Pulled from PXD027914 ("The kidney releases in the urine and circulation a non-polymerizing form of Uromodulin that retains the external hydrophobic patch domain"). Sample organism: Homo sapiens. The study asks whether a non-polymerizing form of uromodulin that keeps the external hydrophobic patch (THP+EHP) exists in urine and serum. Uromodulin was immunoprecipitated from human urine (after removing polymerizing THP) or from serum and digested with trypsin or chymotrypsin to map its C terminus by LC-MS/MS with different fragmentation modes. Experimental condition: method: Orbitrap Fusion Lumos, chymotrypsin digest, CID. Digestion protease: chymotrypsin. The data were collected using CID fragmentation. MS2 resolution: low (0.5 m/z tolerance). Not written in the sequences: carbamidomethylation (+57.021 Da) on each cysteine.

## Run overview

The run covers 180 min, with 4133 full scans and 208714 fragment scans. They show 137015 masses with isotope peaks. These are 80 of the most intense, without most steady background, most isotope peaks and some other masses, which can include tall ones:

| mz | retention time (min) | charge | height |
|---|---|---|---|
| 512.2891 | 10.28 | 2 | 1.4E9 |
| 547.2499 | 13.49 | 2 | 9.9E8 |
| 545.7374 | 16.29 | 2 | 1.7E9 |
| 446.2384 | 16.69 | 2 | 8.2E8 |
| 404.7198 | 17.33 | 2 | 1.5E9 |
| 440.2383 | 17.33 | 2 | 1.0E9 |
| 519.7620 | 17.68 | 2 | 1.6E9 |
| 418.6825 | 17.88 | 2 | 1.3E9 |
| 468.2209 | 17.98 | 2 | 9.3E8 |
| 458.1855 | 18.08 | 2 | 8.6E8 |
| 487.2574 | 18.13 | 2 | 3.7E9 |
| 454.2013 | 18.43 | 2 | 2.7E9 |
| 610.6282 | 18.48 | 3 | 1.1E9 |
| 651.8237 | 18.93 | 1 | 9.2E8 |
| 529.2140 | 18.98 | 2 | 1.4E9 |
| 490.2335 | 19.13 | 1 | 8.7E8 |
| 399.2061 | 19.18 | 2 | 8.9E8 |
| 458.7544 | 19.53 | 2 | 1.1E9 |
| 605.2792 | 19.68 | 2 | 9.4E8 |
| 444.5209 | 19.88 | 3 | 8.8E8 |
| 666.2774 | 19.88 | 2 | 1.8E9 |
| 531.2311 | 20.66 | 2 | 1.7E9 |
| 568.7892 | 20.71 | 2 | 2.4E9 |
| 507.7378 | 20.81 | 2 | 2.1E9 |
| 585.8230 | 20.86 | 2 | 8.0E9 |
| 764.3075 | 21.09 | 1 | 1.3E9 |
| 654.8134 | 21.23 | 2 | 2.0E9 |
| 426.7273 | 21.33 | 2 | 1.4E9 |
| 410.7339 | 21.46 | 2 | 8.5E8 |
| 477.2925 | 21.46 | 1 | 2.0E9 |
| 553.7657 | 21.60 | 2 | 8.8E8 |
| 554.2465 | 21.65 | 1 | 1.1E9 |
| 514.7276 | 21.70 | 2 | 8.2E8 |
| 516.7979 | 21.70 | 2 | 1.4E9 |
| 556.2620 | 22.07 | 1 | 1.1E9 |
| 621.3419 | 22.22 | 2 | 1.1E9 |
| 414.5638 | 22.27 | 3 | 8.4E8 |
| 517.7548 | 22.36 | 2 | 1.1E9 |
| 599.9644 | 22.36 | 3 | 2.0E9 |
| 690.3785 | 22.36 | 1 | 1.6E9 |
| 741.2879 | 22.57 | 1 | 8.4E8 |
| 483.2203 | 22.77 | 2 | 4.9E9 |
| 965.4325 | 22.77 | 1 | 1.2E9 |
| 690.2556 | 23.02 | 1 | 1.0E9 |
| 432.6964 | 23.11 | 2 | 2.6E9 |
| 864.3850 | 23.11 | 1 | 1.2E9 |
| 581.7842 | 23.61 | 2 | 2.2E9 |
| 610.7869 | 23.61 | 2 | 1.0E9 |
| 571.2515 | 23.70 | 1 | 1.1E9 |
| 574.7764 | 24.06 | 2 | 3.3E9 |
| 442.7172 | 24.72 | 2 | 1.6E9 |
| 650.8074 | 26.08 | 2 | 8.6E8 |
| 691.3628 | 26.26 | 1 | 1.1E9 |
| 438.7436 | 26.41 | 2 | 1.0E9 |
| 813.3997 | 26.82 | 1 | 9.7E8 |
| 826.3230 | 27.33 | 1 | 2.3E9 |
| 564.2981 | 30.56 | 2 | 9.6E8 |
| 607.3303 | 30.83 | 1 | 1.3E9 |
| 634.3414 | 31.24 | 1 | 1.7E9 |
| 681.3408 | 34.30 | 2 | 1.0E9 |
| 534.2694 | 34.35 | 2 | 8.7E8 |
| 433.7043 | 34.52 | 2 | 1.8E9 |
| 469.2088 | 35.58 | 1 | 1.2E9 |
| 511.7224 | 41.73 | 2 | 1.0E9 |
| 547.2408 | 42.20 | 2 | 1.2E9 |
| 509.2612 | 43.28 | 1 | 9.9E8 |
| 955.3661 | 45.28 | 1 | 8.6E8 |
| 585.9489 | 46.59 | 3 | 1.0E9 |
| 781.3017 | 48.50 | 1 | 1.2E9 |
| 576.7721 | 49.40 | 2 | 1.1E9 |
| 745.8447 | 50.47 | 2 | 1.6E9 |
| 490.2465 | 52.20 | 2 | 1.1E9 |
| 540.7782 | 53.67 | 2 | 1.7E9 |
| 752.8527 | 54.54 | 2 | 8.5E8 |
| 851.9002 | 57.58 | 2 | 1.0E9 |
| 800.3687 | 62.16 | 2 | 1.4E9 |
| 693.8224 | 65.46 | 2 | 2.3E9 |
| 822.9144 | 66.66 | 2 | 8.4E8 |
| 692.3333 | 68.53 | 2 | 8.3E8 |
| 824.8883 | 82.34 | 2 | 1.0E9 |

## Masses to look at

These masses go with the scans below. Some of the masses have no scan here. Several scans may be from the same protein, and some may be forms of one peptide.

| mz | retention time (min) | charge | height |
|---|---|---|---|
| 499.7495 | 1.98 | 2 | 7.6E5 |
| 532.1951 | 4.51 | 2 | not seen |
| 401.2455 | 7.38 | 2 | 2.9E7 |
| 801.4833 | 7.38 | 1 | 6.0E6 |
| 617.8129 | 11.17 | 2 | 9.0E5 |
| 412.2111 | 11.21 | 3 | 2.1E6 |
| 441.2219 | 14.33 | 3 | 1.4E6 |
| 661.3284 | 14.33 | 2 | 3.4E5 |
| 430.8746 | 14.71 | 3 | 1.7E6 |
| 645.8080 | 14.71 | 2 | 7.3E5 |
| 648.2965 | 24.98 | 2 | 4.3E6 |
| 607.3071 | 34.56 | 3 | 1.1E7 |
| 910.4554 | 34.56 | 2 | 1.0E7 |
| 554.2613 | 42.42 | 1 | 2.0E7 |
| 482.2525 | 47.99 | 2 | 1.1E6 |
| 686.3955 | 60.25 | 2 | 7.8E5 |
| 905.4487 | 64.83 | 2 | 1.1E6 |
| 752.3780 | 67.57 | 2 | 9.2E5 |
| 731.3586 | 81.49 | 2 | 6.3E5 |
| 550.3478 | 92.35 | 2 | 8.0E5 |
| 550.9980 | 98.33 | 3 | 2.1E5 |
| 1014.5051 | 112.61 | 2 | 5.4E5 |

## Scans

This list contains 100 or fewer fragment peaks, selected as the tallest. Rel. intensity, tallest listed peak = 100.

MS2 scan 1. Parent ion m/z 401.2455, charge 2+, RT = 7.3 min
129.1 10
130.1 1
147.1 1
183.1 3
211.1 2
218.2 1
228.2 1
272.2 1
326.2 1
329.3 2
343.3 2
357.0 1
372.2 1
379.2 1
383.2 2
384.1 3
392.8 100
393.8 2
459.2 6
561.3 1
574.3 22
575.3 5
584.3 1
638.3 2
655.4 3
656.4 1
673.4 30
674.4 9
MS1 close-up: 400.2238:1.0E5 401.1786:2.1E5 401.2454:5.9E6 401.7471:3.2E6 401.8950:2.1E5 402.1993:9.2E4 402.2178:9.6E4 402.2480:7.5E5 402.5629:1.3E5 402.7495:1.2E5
Plausible peptides:
* KVDLQAK (fairly confident)
Assignments:
129.1,y1-18
147.1,y1
211.1,b2-17
326.2,b3-17
329.3,y3-17
343.3,b3
459.2,y4
574.3,y5
575.3,y5 isotope
584.3,b5
673.4,y6
674.4,y6 isotope

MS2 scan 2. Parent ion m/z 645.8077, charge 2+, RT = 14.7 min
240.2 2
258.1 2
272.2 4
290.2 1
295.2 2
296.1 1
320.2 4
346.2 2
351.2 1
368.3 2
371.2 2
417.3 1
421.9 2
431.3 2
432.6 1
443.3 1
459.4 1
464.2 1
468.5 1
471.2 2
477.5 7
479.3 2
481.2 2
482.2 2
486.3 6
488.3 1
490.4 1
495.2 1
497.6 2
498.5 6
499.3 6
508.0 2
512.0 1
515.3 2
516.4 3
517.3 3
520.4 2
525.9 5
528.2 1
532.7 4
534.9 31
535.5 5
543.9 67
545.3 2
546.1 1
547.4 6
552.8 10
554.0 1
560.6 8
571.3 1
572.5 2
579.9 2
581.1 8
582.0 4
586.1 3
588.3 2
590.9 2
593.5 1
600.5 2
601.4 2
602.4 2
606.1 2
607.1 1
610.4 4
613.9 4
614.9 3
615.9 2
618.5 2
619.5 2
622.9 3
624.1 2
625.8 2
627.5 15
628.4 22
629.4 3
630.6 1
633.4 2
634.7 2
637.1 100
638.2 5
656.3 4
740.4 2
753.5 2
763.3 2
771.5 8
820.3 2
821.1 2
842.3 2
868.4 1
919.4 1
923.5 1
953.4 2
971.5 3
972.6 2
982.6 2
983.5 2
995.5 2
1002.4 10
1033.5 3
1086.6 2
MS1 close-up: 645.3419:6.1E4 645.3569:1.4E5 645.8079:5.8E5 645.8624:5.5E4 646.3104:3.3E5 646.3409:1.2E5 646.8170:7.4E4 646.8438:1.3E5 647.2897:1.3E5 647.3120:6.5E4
Plausible peptides:
* EKNRKDAEDW (confident)
Assignments:
320.2,y2
520.4,y4
534.9,b9-18^2+
543.9,b9^2+
581.1,y9^2+
628.4,a5
637.1,precursor-18^2+
656.3,b5
753.5,b6-18
771.5,b6
971.5,b8
972.6,b8 isotope
1033.5,y8
1086.6,b9

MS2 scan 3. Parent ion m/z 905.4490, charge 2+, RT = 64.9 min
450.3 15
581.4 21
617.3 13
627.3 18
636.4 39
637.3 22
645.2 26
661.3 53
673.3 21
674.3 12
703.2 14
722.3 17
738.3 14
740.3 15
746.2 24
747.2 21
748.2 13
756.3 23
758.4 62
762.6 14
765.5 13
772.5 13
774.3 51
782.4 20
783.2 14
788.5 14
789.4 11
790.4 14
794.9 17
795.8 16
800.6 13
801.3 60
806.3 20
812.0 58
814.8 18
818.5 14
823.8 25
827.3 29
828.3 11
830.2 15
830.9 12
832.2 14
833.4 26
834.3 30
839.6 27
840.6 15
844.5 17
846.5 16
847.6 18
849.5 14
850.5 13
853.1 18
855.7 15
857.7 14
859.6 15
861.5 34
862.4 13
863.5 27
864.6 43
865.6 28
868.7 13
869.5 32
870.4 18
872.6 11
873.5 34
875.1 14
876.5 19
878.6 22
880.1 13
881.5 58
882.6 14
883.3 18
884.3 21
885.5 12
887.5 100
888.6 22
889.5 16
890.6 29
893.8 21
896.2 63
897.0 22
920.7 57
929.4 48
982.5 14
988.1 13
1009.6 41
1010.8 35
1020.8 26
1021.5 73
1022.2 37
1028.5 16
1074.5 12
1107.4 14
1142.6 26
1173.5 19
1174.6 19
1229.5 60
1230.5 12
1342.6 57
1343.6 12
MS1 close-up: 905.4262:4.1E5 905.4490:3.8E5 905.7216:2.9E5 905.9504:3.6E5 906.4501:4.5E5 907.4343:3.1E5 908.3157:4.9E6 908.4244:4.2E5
Plausible peptides:
* VGPTIISNVKPNM(ox)TCY (confident)
Assignments:
450.3,b5-18
581.4,b6
782.4,b8
801.3,y6
881.5,b9
882.6,b9 isotope
896.2,precursor-18^2+
929.4,y7
1009.6,b10
1028.5,y8
1142.6,y9
1229.5,y10
1230.5,y10 isotope
1342.6,y11
1343.6,y11 isotope

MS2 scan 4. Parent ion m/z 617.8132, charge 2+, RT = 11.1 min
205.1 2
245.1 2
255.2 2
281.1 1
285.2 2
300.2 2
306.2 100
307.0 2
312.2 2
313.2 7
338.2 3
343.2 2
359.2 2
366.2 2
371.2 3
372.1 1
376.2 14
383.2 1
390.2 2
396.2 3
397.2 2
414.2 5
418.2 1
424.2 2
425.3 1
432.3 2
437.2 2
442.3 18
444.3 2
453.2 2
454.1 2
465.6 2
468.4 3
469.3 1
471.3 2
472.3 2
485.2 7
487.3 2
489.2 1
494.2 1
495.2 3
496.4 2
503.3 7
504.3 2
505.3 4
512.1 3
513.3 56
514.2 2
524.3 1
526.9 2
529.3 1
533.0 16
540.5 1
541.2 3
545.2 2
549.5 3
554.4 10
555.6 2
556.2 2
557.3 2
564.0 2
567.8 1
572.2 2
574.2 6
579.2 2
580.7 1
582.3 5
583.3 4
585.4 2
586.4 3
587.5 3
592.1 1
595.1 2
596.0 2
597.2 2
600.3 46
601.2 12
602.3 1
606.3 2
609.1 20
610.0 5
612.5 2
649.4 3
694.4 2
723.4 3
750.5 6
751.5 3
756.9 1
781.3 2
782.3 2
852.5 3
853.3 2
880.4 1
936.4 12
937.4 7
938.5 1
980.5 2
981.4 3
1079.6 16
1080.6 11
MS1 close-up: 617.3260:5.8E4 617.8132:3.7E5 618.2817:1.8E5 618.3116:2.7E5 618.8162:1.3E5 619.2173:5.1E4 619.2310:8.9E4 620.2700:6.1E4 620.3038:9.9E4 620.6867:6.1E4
Plausible peptides:
* GLKGETHEQVH (confident)
Assignments:
255.2,y2
338.2,b4-18
366.2,y3-17
485.2,b5
495.2,y4-17
512.1,y4
533.0,y9^2+
586.4,b6
649.4,y5
723.4,b7
750.5,y6
751.5,y6 isotope
852.5,b8
936.4,y8
937.4,y8 isotope
1079.6,b10
1080.6,b10 isotope

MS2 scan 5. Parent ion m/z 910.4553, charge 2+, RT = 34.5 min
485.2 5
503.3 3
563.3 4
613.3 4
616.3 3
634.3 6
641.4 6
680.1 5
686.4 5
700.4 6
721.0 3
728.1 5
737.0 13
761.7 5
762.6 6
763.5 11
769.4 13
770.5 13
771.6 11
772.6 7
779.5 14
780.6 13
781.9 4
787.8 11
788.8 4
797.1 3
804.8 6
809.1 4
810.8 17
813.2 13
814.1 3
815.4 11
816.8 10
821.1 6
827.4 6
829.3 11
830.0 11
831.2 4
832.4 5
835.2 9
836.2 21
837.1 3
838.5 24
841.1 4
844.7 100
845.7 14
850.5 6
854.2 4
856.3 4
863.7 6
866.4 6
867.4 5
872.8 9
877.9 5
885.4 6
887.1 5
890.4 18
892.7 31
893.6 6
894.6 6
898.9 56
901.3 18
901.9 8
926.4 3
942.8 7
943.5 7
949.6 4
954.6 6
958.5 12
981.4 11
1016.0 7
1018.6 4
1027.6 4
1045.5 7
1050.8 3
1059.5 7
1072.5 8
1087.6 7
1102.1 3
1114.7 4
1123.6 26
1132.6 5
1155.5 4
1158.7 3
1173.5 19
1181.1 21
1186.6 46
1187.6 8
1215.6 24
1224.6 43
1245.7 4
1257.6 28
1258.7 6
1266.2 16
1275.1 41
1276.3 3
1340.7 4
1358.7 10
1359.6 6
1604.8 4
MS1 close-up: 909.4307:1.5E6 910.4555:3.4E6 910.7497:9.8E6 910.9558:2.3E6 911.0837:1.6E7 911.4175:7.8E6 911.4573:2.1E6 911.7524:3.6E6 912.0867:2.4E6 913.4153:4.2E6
Plausible peptides:
* SKTEELNREVATNSEL (confident)
Assignments:
563.3,y5
616.3,y6-18
634.3,y6
737.0,b13^2+
901.3,precursor-18^2+
958.5,b8
1018.6,y9
1087.6,b9
1114.7,y10-18
1132.6,y10
1186.6,b10
1187.6,b10 isotope
1245.7,y11
1257.6,b11
1258.7,b11 isotope
1340.7,b12-18
1358.7,b12
1359.6,b12 isotope
1604.8,y14

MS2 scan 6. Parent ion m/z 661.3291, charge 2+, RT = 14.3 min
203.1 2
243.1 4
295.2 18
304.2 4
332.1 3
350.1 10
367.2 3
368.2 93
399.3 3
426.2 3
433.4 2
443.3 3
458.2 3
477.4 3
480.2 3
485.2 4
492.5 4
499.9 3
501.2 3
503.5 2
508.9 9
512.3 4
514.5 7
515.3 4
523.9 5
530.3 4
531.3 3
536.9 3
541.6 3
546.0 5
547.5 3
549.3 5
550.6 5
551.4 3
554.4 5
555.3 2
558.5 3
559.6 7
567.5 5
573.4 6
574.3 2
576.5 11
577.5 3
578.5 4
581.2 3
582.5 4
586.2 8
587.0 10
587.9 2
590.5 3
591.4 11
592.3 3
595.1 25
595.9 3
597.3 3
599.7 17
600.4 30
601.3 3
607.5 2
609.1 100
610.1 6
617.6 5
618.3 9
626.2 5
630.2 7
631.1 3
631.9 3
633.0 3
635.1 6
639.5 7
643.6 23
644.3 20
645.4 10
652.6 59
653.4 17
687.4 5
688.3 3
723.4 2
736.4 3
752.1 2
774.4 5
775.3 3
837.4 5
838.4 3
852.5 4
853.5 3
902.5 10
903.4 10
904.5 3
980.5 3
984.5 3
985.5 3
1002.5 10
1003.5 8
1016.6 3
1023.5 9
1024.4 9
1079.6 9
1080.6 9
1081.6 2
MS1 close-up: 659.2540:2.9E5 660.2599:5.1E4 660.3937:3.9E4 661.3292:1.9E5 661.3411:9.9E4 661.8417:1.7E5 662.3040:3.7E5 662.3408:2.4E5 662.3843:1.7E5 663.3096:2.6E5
Against scan 4, the neutral mass is about 87.03 Da heavier. Recurring here: scan 4's b5, b7, b8 and b10. Shifted by that mass, divided by the ion's charge: that scan's y5 to 736.4 (y6 here), y6 to 837.4 (y7 here), y8 to 1023.5 (y9 here), y9^2+ to 576.5 (y10^2+ here).
Plausible peptides:
* GLKGETHEQVHS (confident)
Assignments:
243.1,y2
485.2,b5
576.5,y10^2+
609.1,b11^2+
652.6,precursor-18^2+
723.4,b7
736.4,y6
837.4,y7
838.4,y7 isotope
852.5,b8
980.5,b9
1023.5,y9
1079.6,b10

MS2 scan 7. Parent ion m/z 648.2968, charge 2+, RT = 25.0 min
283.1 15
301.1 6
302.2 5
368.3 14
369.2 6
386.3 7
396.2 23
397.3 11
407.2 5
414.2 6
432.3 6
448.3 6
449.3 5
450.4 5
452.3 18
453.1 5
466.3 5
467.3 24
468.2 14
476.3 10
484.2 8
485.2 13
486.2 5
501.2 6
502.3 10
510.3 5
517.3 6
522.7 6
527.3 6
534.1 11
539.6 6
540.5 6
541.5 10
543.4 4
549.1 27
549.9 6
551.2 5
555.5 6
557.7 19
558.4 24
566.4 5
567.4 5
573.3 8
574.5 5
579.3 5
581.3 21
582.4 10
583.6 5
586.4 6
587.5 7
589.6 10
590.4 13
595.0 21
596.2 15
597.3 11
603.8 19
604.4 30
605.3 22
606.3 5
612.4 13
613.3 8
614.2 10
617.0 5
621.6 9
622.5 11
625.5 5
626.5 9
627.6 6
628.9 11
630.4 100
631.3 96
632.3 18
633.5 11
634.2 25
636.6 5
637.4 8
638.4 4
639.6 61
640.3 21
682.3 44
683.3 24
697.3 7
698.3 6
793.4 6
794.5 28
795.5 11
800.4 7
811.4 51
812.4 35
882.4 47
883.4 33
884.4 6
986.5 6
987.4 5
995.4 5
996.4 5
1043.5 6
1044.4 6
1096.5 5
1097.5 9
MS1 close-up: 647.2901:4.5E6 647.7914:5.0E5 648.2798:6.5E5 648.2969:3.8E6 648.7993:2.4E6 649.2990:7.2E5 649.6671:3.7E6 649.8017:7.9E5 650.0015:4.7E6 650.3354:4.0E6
Plausible peptides:
* EGNLAETENRY (confident)
Assignments:
283.1,b3-18
301.1,b3
386.3,a4
396.2,b4-18
414.2,b4
452.3,y3
453.1,y3 isotope
467.3,b5-18
485.2,b5
486.2,b5 isotope
581.3,y4
582.4,y4 isotope
596.2,b6-18
614.2,b6
639.6,precursor-18^2+
682.3,y5
683.3,y5 isotope
697.3,b7-18
793.4,y6-18
811.4,y6
812.4,y6 isotope
882.4,y7
883.4,y7 isotope
995.4,y8
1096.5,b10-18
1097.5,b10-17

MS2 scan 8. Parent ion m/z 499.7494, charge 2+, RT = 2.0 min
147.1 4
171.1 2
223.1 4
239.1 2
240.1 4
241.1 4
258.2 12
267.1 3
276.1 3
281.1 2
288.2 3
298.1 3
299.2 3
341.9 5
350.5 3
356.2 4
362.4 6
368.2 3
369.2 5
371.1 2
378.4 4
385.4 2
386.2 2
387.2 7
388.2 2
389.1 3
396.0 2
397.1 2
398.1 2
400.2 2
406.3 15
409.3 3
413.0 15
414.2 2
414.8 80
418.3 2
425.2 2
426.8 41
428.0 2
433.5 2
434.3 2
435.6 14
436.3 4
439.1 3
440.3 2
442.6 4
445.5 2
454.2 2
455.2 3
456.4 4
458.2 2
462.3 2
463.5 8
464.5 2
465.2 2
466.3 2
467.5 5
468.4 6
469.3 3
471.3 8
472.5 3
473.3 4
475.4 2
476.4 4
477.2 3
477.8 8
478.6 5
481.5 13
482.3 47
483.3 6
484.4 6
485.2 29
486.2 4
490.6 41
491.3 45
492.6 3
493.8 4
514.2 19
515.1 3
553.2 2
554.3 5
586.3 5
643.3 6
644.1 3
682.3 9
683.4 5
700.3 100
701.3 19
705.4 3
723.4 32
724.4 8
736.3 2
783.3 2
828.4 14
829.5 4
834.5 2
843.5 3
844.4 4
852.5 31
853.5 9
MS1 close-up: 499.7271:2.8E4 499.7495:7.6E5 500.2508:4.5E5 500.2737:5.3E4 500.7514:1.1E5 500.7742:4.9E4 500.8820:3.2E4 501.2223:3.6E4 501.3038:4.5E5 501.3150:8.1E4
Compared with scan 4, the neutral mass is about 236.13 Da lighter. The peaks in common include scan 4's b5, b6, b7 and b8. Shifted by that mass, divided by the ion's charge: scan 4's y4 to 276.1 (y2 here), y5 to 413.0 (y3 here), y6 to 514.2 (y4 here), y8 to 700.3 (y6 here), y9^2+ to 414.8 (y7^2+ here).
Plausible peptides:
* GLKGETHEQ (confident)
Assignments:
147.1,y1
276.1,y2
281.1,b3-18
356.2,b4
413.0,y3
414.8,y7^2+
426.8,b8^2+
471.3,y8^2+
485.2,b5
486.2,b5 isotope
490.6,precursor-18^2+
514.2,y4
515.1,y4 isotope
586.3,b6
643.3,y5
644.1,y5 isotope
682.3,y6-18
683.4,y6-18 isotope
700.3,y6
701.3,y6 isotope
705.4,b7-18
723.4,b7
724.4,b7 isotope
828.4,y7
829.5,y7 isotope
852.5,b8
853.5,b8 isotope

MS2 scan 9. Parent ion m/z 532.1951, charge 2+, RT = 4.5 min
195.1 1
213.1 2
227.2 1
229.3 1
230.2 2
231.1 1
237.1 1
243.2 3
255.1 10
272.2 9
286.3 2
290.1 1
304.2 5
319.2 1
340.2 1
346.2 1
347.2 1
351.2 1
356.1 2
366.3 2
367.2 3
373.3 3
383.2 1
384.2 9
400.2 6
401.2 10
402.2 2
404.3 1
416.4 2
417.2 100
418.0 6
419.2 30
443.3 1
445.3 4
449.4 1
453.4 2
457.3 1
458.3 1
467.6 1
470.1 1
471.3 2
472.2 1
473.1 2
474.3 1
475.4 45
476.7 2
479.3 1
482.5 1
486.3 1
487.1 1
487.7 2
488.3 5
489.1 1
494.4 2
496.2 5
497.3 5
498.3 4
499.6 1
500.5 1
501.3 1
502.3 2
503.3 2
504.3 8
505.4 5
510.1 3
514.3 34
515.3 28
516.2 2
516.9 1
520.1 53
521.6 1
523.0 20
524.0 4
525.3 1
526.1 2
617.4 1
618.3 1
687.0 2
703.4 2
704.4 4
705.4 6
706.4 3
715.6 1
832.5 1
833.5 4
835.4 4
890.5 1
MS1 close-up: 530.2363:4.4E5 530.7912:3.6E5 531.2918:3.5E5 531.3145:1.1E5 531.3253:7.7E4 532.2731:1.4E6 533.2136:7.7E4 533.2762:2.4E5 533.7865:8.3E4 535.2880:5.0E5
Plausible peptides: unassigned

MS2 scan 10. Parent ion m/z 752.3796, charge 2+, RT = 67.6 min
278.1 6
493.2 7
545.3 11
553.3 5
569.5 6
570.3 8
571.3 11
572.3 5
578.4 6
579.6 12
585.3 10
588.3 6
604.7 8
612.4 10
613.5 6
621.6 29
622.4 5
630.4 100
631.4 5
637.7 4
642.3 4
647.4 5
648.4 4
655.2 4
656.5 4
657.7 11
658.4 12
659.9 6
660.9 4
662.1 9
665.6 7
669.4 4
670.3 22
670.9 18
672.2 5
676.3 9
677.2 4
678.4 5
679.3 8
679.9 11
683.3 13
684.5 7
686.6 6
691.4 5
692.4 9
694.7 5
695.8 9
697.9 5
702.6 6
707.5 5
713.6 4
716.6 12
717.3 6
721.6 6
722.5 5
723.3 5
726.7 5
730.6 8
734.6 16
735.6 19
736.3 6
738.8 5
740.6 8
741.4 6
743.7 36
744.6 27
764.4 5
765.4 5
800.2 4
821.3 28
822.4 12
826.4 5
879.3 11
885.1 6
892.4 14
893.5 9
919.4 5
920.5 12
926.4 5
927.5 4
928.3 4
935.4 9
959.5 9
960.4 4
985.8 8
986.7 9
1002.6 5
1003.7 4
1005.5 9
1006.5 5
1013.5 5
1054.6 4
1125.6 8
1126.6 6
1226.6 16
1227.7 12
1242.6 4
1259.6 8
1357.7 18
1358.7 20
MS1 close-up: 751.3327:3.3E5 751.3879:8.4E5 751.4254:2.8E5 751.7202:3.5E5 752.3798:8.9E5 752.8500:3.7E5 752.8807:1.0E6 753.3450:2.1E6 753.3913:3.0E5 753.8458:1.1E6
Plausible peptides:
* GGVDGLLAGGEKATMQ (confident)
Assignments:
278.1,y2
578.4,y5
588.3,y12^2+
612.4,b7
683.3,b8
684.5,b8 isotope
695.8,y14^2+
743.7,precursor-18^2+
764.4,y7
821.3,y8
822.4,y8 isotope
892.4,y9
893.5,y9 isotope
926.4,b11
1005.5,y10
1006.5,y10 isotope
1054.6,b12
1125.6,b13
1126.6,b13 isotope
1226.6,b14
1227.7,b14 isotope
1357.7,b15

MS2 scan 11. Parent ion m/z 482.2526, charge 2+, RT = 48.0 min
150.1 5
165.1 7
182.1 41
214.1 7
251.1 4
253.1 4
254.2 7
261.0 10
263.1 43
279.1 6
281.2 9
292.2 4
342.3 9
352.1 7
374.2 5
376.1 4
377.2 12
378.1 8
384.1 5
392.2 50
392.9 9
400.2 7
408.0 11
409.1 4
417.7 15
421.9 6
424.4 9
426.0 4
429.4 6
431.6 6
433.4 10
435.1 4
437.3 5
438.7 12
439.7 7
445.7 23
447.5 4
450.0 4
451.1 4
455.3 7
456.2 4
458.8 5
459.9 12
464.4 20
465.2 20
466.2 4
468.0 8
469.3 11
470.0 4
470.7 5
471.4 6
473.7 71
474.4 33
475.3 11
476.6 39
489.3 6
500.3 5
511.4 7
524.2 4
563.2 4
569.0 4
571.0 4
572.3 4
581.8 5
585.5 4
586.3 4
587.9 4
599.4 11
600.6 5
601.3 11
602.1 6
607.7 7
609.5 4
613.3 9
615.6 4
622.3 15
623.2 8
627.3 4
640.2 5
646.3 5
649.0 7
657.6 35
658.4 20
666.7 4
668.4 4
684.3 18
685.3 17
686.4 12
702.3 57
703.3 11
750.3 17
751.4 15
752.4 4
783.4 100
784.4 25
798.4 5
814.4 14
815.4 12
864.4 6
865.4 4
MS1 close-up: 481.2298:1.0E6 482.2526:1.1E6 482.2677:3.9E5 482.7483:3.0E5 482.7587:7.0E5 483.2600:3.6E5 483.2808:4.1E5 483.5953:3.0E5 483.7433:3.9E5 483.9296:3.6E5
Plausible peptides:
* VNKFPVEM (confident)
Assignments:
150.1,y1
214.1,b2
261.0,y2-18
279.1,y2
342.3,b3
473.7,precursor-18^2+
489.3,b4
586.3,b5
622.3,y5
668.4,b6-17
750.3,y6
814.4,b7
864.4,y7
865.4,y7 isotope

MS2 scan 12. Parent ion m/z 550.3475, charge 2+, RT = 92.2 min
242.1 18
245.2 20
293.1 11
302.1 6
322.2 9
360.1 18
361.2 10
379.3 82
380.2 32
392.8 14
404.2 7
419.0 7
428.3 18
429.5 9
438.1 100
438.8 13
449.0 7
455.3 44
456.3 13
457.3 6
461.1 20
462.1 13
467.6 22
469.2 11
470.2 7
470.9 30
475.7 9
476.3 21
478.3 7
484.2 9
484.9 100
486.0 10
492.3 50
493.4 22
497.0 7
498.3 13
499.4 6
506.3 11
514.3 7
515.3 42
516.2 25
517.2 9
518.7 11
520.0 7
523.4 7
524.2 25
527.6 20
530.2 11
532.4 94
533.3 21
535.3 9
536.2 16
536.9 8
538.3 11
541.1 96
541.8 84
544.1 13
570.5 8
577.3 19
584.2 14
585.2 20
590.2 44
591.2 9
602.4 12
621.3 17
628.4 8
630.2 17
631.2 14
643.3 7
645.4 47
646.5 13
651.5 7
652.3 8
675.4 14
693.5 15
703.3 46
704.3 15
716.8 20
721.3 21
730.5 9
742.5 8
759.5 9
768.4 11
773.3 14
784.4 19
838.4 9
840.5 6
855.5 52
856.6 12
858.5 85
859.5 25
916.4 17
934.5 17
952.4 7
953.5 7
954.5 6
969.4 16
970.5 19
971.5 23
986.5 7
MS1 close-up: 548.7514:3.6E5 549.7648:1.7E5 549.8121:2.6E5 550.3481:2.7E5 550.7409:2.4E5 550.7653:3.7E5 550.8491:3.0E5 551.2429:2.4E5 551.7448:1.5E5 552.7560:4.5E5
Plausible peptides:
* IQKQFPILL (confident)
Assignments:
242.1,b2
245.2,y2
455.3,y4
456.3,y4 isotope
484.9,b8^2+
498.3,b4
541.1,precursor-18^2+
602.4,y5
628.4,b5-17
645.4,b5
646.5,b5 isotope
730.5,y6
742.5,b6
838.4,b7-17
840.5,y7-18
855.5,b7
856.6,b7 isotope
858.5,y7
859.5,y7 isotope
986.5,y8

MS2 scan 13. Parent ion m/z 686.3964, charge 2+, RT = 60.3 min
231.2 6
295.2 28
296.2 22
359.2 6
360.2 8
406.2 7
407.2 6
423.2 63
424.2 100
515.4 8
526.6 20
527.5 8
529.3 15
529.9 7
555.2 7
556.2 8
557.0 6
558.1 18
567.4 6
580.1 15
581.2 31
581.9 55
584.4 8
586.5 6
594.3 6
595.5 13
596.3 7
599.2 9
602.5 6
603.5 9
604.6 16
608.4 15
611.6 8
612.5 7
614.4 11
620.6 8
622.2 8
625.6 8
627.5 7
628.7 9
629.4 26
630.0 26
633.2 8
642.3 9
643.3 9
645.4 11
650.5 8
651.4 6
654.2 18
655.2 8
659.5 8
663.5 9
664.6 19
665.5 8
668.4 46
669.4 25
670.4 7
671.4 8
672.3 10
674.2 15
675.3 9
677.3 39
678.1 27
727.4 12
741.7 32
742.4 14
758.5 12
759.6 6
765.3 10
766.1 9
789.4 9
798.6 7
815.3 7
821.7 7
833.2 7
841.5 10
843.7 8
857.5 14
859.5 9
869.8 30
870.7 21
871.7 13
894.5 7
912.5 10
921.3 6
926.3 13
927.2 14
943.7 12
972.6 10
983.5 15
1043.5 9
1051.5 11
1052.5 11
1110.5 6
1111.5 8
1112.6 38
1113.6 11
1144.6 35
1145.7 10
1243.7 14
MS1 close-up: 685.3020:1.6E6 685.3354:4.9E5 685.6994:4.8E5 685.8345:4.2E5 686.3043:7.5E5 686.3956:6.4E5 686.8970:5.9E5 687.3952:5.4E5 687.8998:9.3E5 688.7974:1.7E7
Plausible peptides:
* KVTADVINAAEKL (confident)
Assignments:
515.4,b5
614.4,b6
645.4,y6
677.3,precursor-18^2+
727.4,b7
758.5,y7
759.6,y7 isotope
841.5,b8
857.5,y8
894.5,b9-18
912.5,b9
972.6,y9
983.5,b10
1043.5,y10
1112.6,b11
1113.6,b11 isotope
1144.6,y11
1145.7,y11 isotope
1243.7,y12

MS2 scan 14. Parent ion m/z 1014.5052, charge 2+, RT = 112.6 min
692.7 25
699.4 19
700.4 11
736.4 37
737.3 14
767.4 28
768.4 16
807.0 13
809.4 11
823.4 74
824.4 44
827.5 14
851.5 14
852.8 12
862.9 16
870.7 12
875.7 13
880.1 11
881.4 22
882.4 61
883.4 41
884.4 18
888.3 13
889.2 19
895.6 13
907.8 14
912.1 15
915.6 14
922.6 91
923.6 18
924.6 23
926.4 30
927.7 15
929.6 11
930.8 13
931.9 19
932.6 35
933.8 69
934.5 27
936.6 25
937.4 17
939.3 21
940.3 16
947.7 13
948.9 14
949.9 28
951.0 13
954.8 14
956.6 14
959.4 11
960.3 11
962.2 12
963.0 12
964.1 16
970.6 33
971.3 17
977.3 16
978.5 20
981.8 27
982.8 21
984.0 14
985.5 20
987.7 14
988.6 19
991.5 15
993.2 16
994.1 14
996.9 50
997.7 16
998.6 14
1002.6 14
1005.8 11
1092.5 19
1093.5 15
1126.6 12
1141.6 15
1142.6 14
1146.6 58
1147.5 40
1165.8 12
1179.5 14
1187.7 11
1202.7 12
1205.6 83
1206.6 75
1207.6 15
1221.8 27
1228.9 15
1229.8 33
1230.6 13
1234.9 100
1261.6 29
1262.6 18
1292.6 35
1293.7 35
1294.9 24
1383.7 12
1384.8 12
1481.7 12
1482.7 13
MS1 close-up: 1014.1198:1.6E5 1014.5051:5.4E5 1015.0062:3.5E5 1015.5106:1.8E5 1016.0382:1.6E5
Plausible peptides:
* GM(ox)KTIGYDPIISPEVSASF (confident)
Assignments:
736.4,y7
737.3,y7 isotope
767.4,b7
768.4,b7 isotope
823.4,y8
824.4,y8 isotope
882.4,b8
883.4,b8 isotope
1092.5,b10
1093.5,b10 isotope
1146.6,y11
1147.5,y11 isotope
1205.6,b11
1206.6,b11 isotope
1261.6,y12
1262.6,y12 isotope
1292.6,b12
1293.7,b12 isotope
1481.7,y14
1482.7,y14 isotope

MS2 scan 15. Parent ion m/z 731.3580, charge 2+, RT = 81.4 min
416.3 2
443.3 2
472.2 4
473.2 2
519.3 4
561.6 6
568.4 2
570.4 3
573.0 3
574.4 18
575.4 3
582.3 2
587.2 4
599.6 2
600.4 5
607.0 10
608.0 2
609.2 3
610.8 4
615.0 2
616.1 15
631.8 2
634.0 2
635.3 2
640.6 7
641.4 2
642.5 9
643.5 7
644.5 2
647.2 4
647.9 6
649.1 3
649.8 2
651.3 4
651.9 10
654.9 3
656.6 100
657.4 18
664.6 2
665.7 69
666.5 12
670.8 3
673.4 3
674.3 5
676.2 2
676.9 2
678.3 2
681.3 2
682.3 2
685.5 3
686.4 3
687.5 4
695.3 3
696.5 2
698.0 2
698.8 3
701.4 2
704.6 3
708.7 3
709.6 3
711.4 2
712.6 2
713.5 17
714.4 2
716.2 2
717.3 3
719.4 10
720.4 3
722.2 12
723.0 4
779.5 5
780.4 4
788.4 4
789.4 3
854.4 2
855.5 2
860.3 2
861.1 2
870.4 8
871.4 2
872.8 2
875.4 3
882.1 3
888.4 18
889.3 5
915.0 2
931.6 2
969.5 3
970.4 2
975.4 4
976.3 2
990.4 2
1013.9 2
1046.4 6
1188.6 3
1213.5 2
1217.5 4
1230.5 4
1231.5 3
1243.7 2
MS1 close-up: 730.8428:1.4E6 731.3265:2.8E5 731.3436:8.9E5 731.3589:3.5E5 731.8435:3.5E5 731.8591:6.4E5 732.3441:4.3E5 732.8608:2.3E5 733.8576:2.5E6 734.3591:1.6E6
Plausible peptides:
* SVSPTDSDVSAGNIL (confident)
Assignments:
416.3,y4
472.2,b5
574.4,y6
575.4,y6 isotope
587.2,b6
673.4,y7
674.3,b7
722.2,precursor-18^2+
788.4,y8
870.4,b9-18
871.4,b9-18 isotope
875.4,y9
888.4,b9
889.3,b9 isotope
975.4,b10
976.3,b10 isotope
990.4,y10
1046.4,b11
1188.6,y12
1217.5,b13

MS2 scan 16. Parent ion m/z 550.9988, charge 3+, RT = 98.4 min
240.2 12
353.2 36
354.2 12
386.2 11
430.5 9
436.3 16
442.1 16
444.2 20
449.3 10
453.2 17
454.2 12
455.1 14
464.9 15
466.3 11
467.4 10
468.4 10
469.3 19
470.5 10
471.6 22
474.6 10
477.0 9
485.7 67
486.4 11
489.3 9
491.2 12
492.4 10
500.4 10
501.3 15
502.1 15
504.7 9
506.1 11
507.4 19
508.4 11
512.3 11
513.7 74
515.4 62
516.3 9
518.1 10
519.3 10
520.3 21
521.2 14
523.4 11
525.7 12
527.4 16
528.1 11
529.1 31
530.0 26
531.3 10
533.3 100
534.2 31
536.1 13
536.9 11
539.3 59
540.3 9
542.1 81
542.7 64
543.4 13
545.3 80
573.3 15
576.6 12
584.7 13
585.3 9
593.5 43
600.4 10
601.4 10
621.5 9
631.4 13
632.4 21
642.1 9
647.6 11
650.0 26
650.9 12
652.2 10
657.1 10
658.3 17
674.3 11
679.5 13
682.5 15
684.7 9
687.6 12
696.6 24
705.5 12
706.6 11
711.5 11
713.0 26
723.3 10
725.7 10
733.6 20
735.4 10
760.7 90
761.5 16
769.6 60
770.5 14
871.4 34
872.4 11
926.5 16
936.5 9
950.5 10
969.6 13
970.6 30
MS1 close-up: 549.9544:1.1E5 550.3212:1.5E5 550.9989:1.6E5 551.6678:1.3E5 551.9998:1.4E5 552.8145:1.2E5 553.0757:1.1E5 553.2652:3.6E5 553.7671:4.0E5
Plausible peptides:
* (pyro)-QQLIKENLKEIAKL (confident)
Assignments:
240.2,b2
353.2,b3
354.2,b3 isotope
444.2,y4
464.9,y8^2+ or b12^3+
466.3,b4
529.1,y9^2+
545.3,precursor-18^3+
573.3,y5
593.5,y10^2+
650.0,y11^2+
696.6,b12^2+
723.3,b6
760.7,b13^2+
950.5,b8

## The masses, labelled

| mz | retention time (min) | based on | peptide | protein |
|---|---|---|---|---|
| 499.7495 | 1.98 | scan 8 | GLKGETHEQ | SERPIND1 |
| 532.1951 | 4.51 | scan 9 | not assigned | - |
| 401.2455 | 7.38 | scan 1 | KVDLQAK | - |
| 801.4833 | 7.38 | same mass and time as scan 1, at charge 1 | KVDLQAK | - |
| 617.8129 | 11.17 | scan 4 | GLKGETHEQVH | SERPIND1 |
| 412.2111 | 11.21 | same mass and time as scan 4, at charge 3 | GLKGETHEQVH | SERPIND1 |
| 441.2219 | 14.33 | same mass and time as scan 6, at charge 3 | GLKGETHEQVHS | SERPIND1 |
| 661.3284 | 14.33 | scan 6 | GLKGETHEQVHS | SERPIND1 |
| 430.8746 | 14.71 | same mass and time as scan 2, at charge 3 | EKNRKDAEDW | KRT17 (or a close relative), a contaminant |
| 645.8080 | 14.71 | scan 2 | EKNRKDAEDW | KRT17 (or a close relative), a contaminant |
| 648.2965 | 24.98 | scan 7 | EGNLAETENRY | KRT17 (or a close relative), a contaminant |
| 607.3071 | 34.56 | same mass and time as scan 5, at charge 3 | SKTEELNREVATNSEL | KRT17 (or a close relative), a contaminant |
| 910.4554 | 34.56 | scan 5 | SKTEELNREVATNSEL | KRT17 (or a close relative), a contaminant |
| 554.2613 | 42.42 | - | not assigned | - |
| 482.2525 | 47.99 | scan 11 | VNKFPVEM | SERPIND1 |
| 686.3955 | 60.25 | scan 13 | KVTADVINAAEKL | PHGDH |
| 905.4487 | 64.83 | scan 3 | VGPTIISNVKPNM(ox)TCY | ALDH6A1 |
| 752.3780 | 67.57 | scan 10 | GGVDGLLAGGEKATMQ | KRT17 (or a close relative), a contaminant |
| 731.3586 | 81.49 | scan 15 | SVSPTDSDVSAGNIL | SERPIND1 |
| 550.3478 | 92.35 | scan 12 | IQKQFPILL | SERPIND1 |
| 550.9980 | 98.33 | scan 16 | (pyro)-QQLIKENLKEIAKL | ALDH6A1 |
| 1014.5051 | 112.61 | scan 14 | GM(ox)KTIGYDPIISPEVSASF | PHGDH |

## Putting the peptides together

- Scans 2, 5, 7 and 10: 4 peptides of Keratin, type I cytoskeletal 17 (KRT17, Q04695), a common contaminant. These scans cover residues 74-89, 265-274, 277-292 and 325-335 of its 432 residues.
- Scans 3 and 16: 2 peptides of Methylmalonate-semialdehyde/malonate-semialdehyde dehydrogenase [acylating], mitochondrial (ALDH6A1, Q02252). These scans cover residues 109-122 and 399-414 of its 535 residues.
- Scans 4, 6, 8, 11, 12 and 15: 6 peptides of Heparin cofactor 2 (SERPIND1, P05546). These scans cover residues 100-114, 168-179, 226-234 and 300-307 of its 499 residues.
- Scans 13 and 14: 2 peptides of D-3-phosphoglycerate dehydrogenase (PHGDH, O43175). These scans cover residues 58-70 and 168-186 of its 533 residues.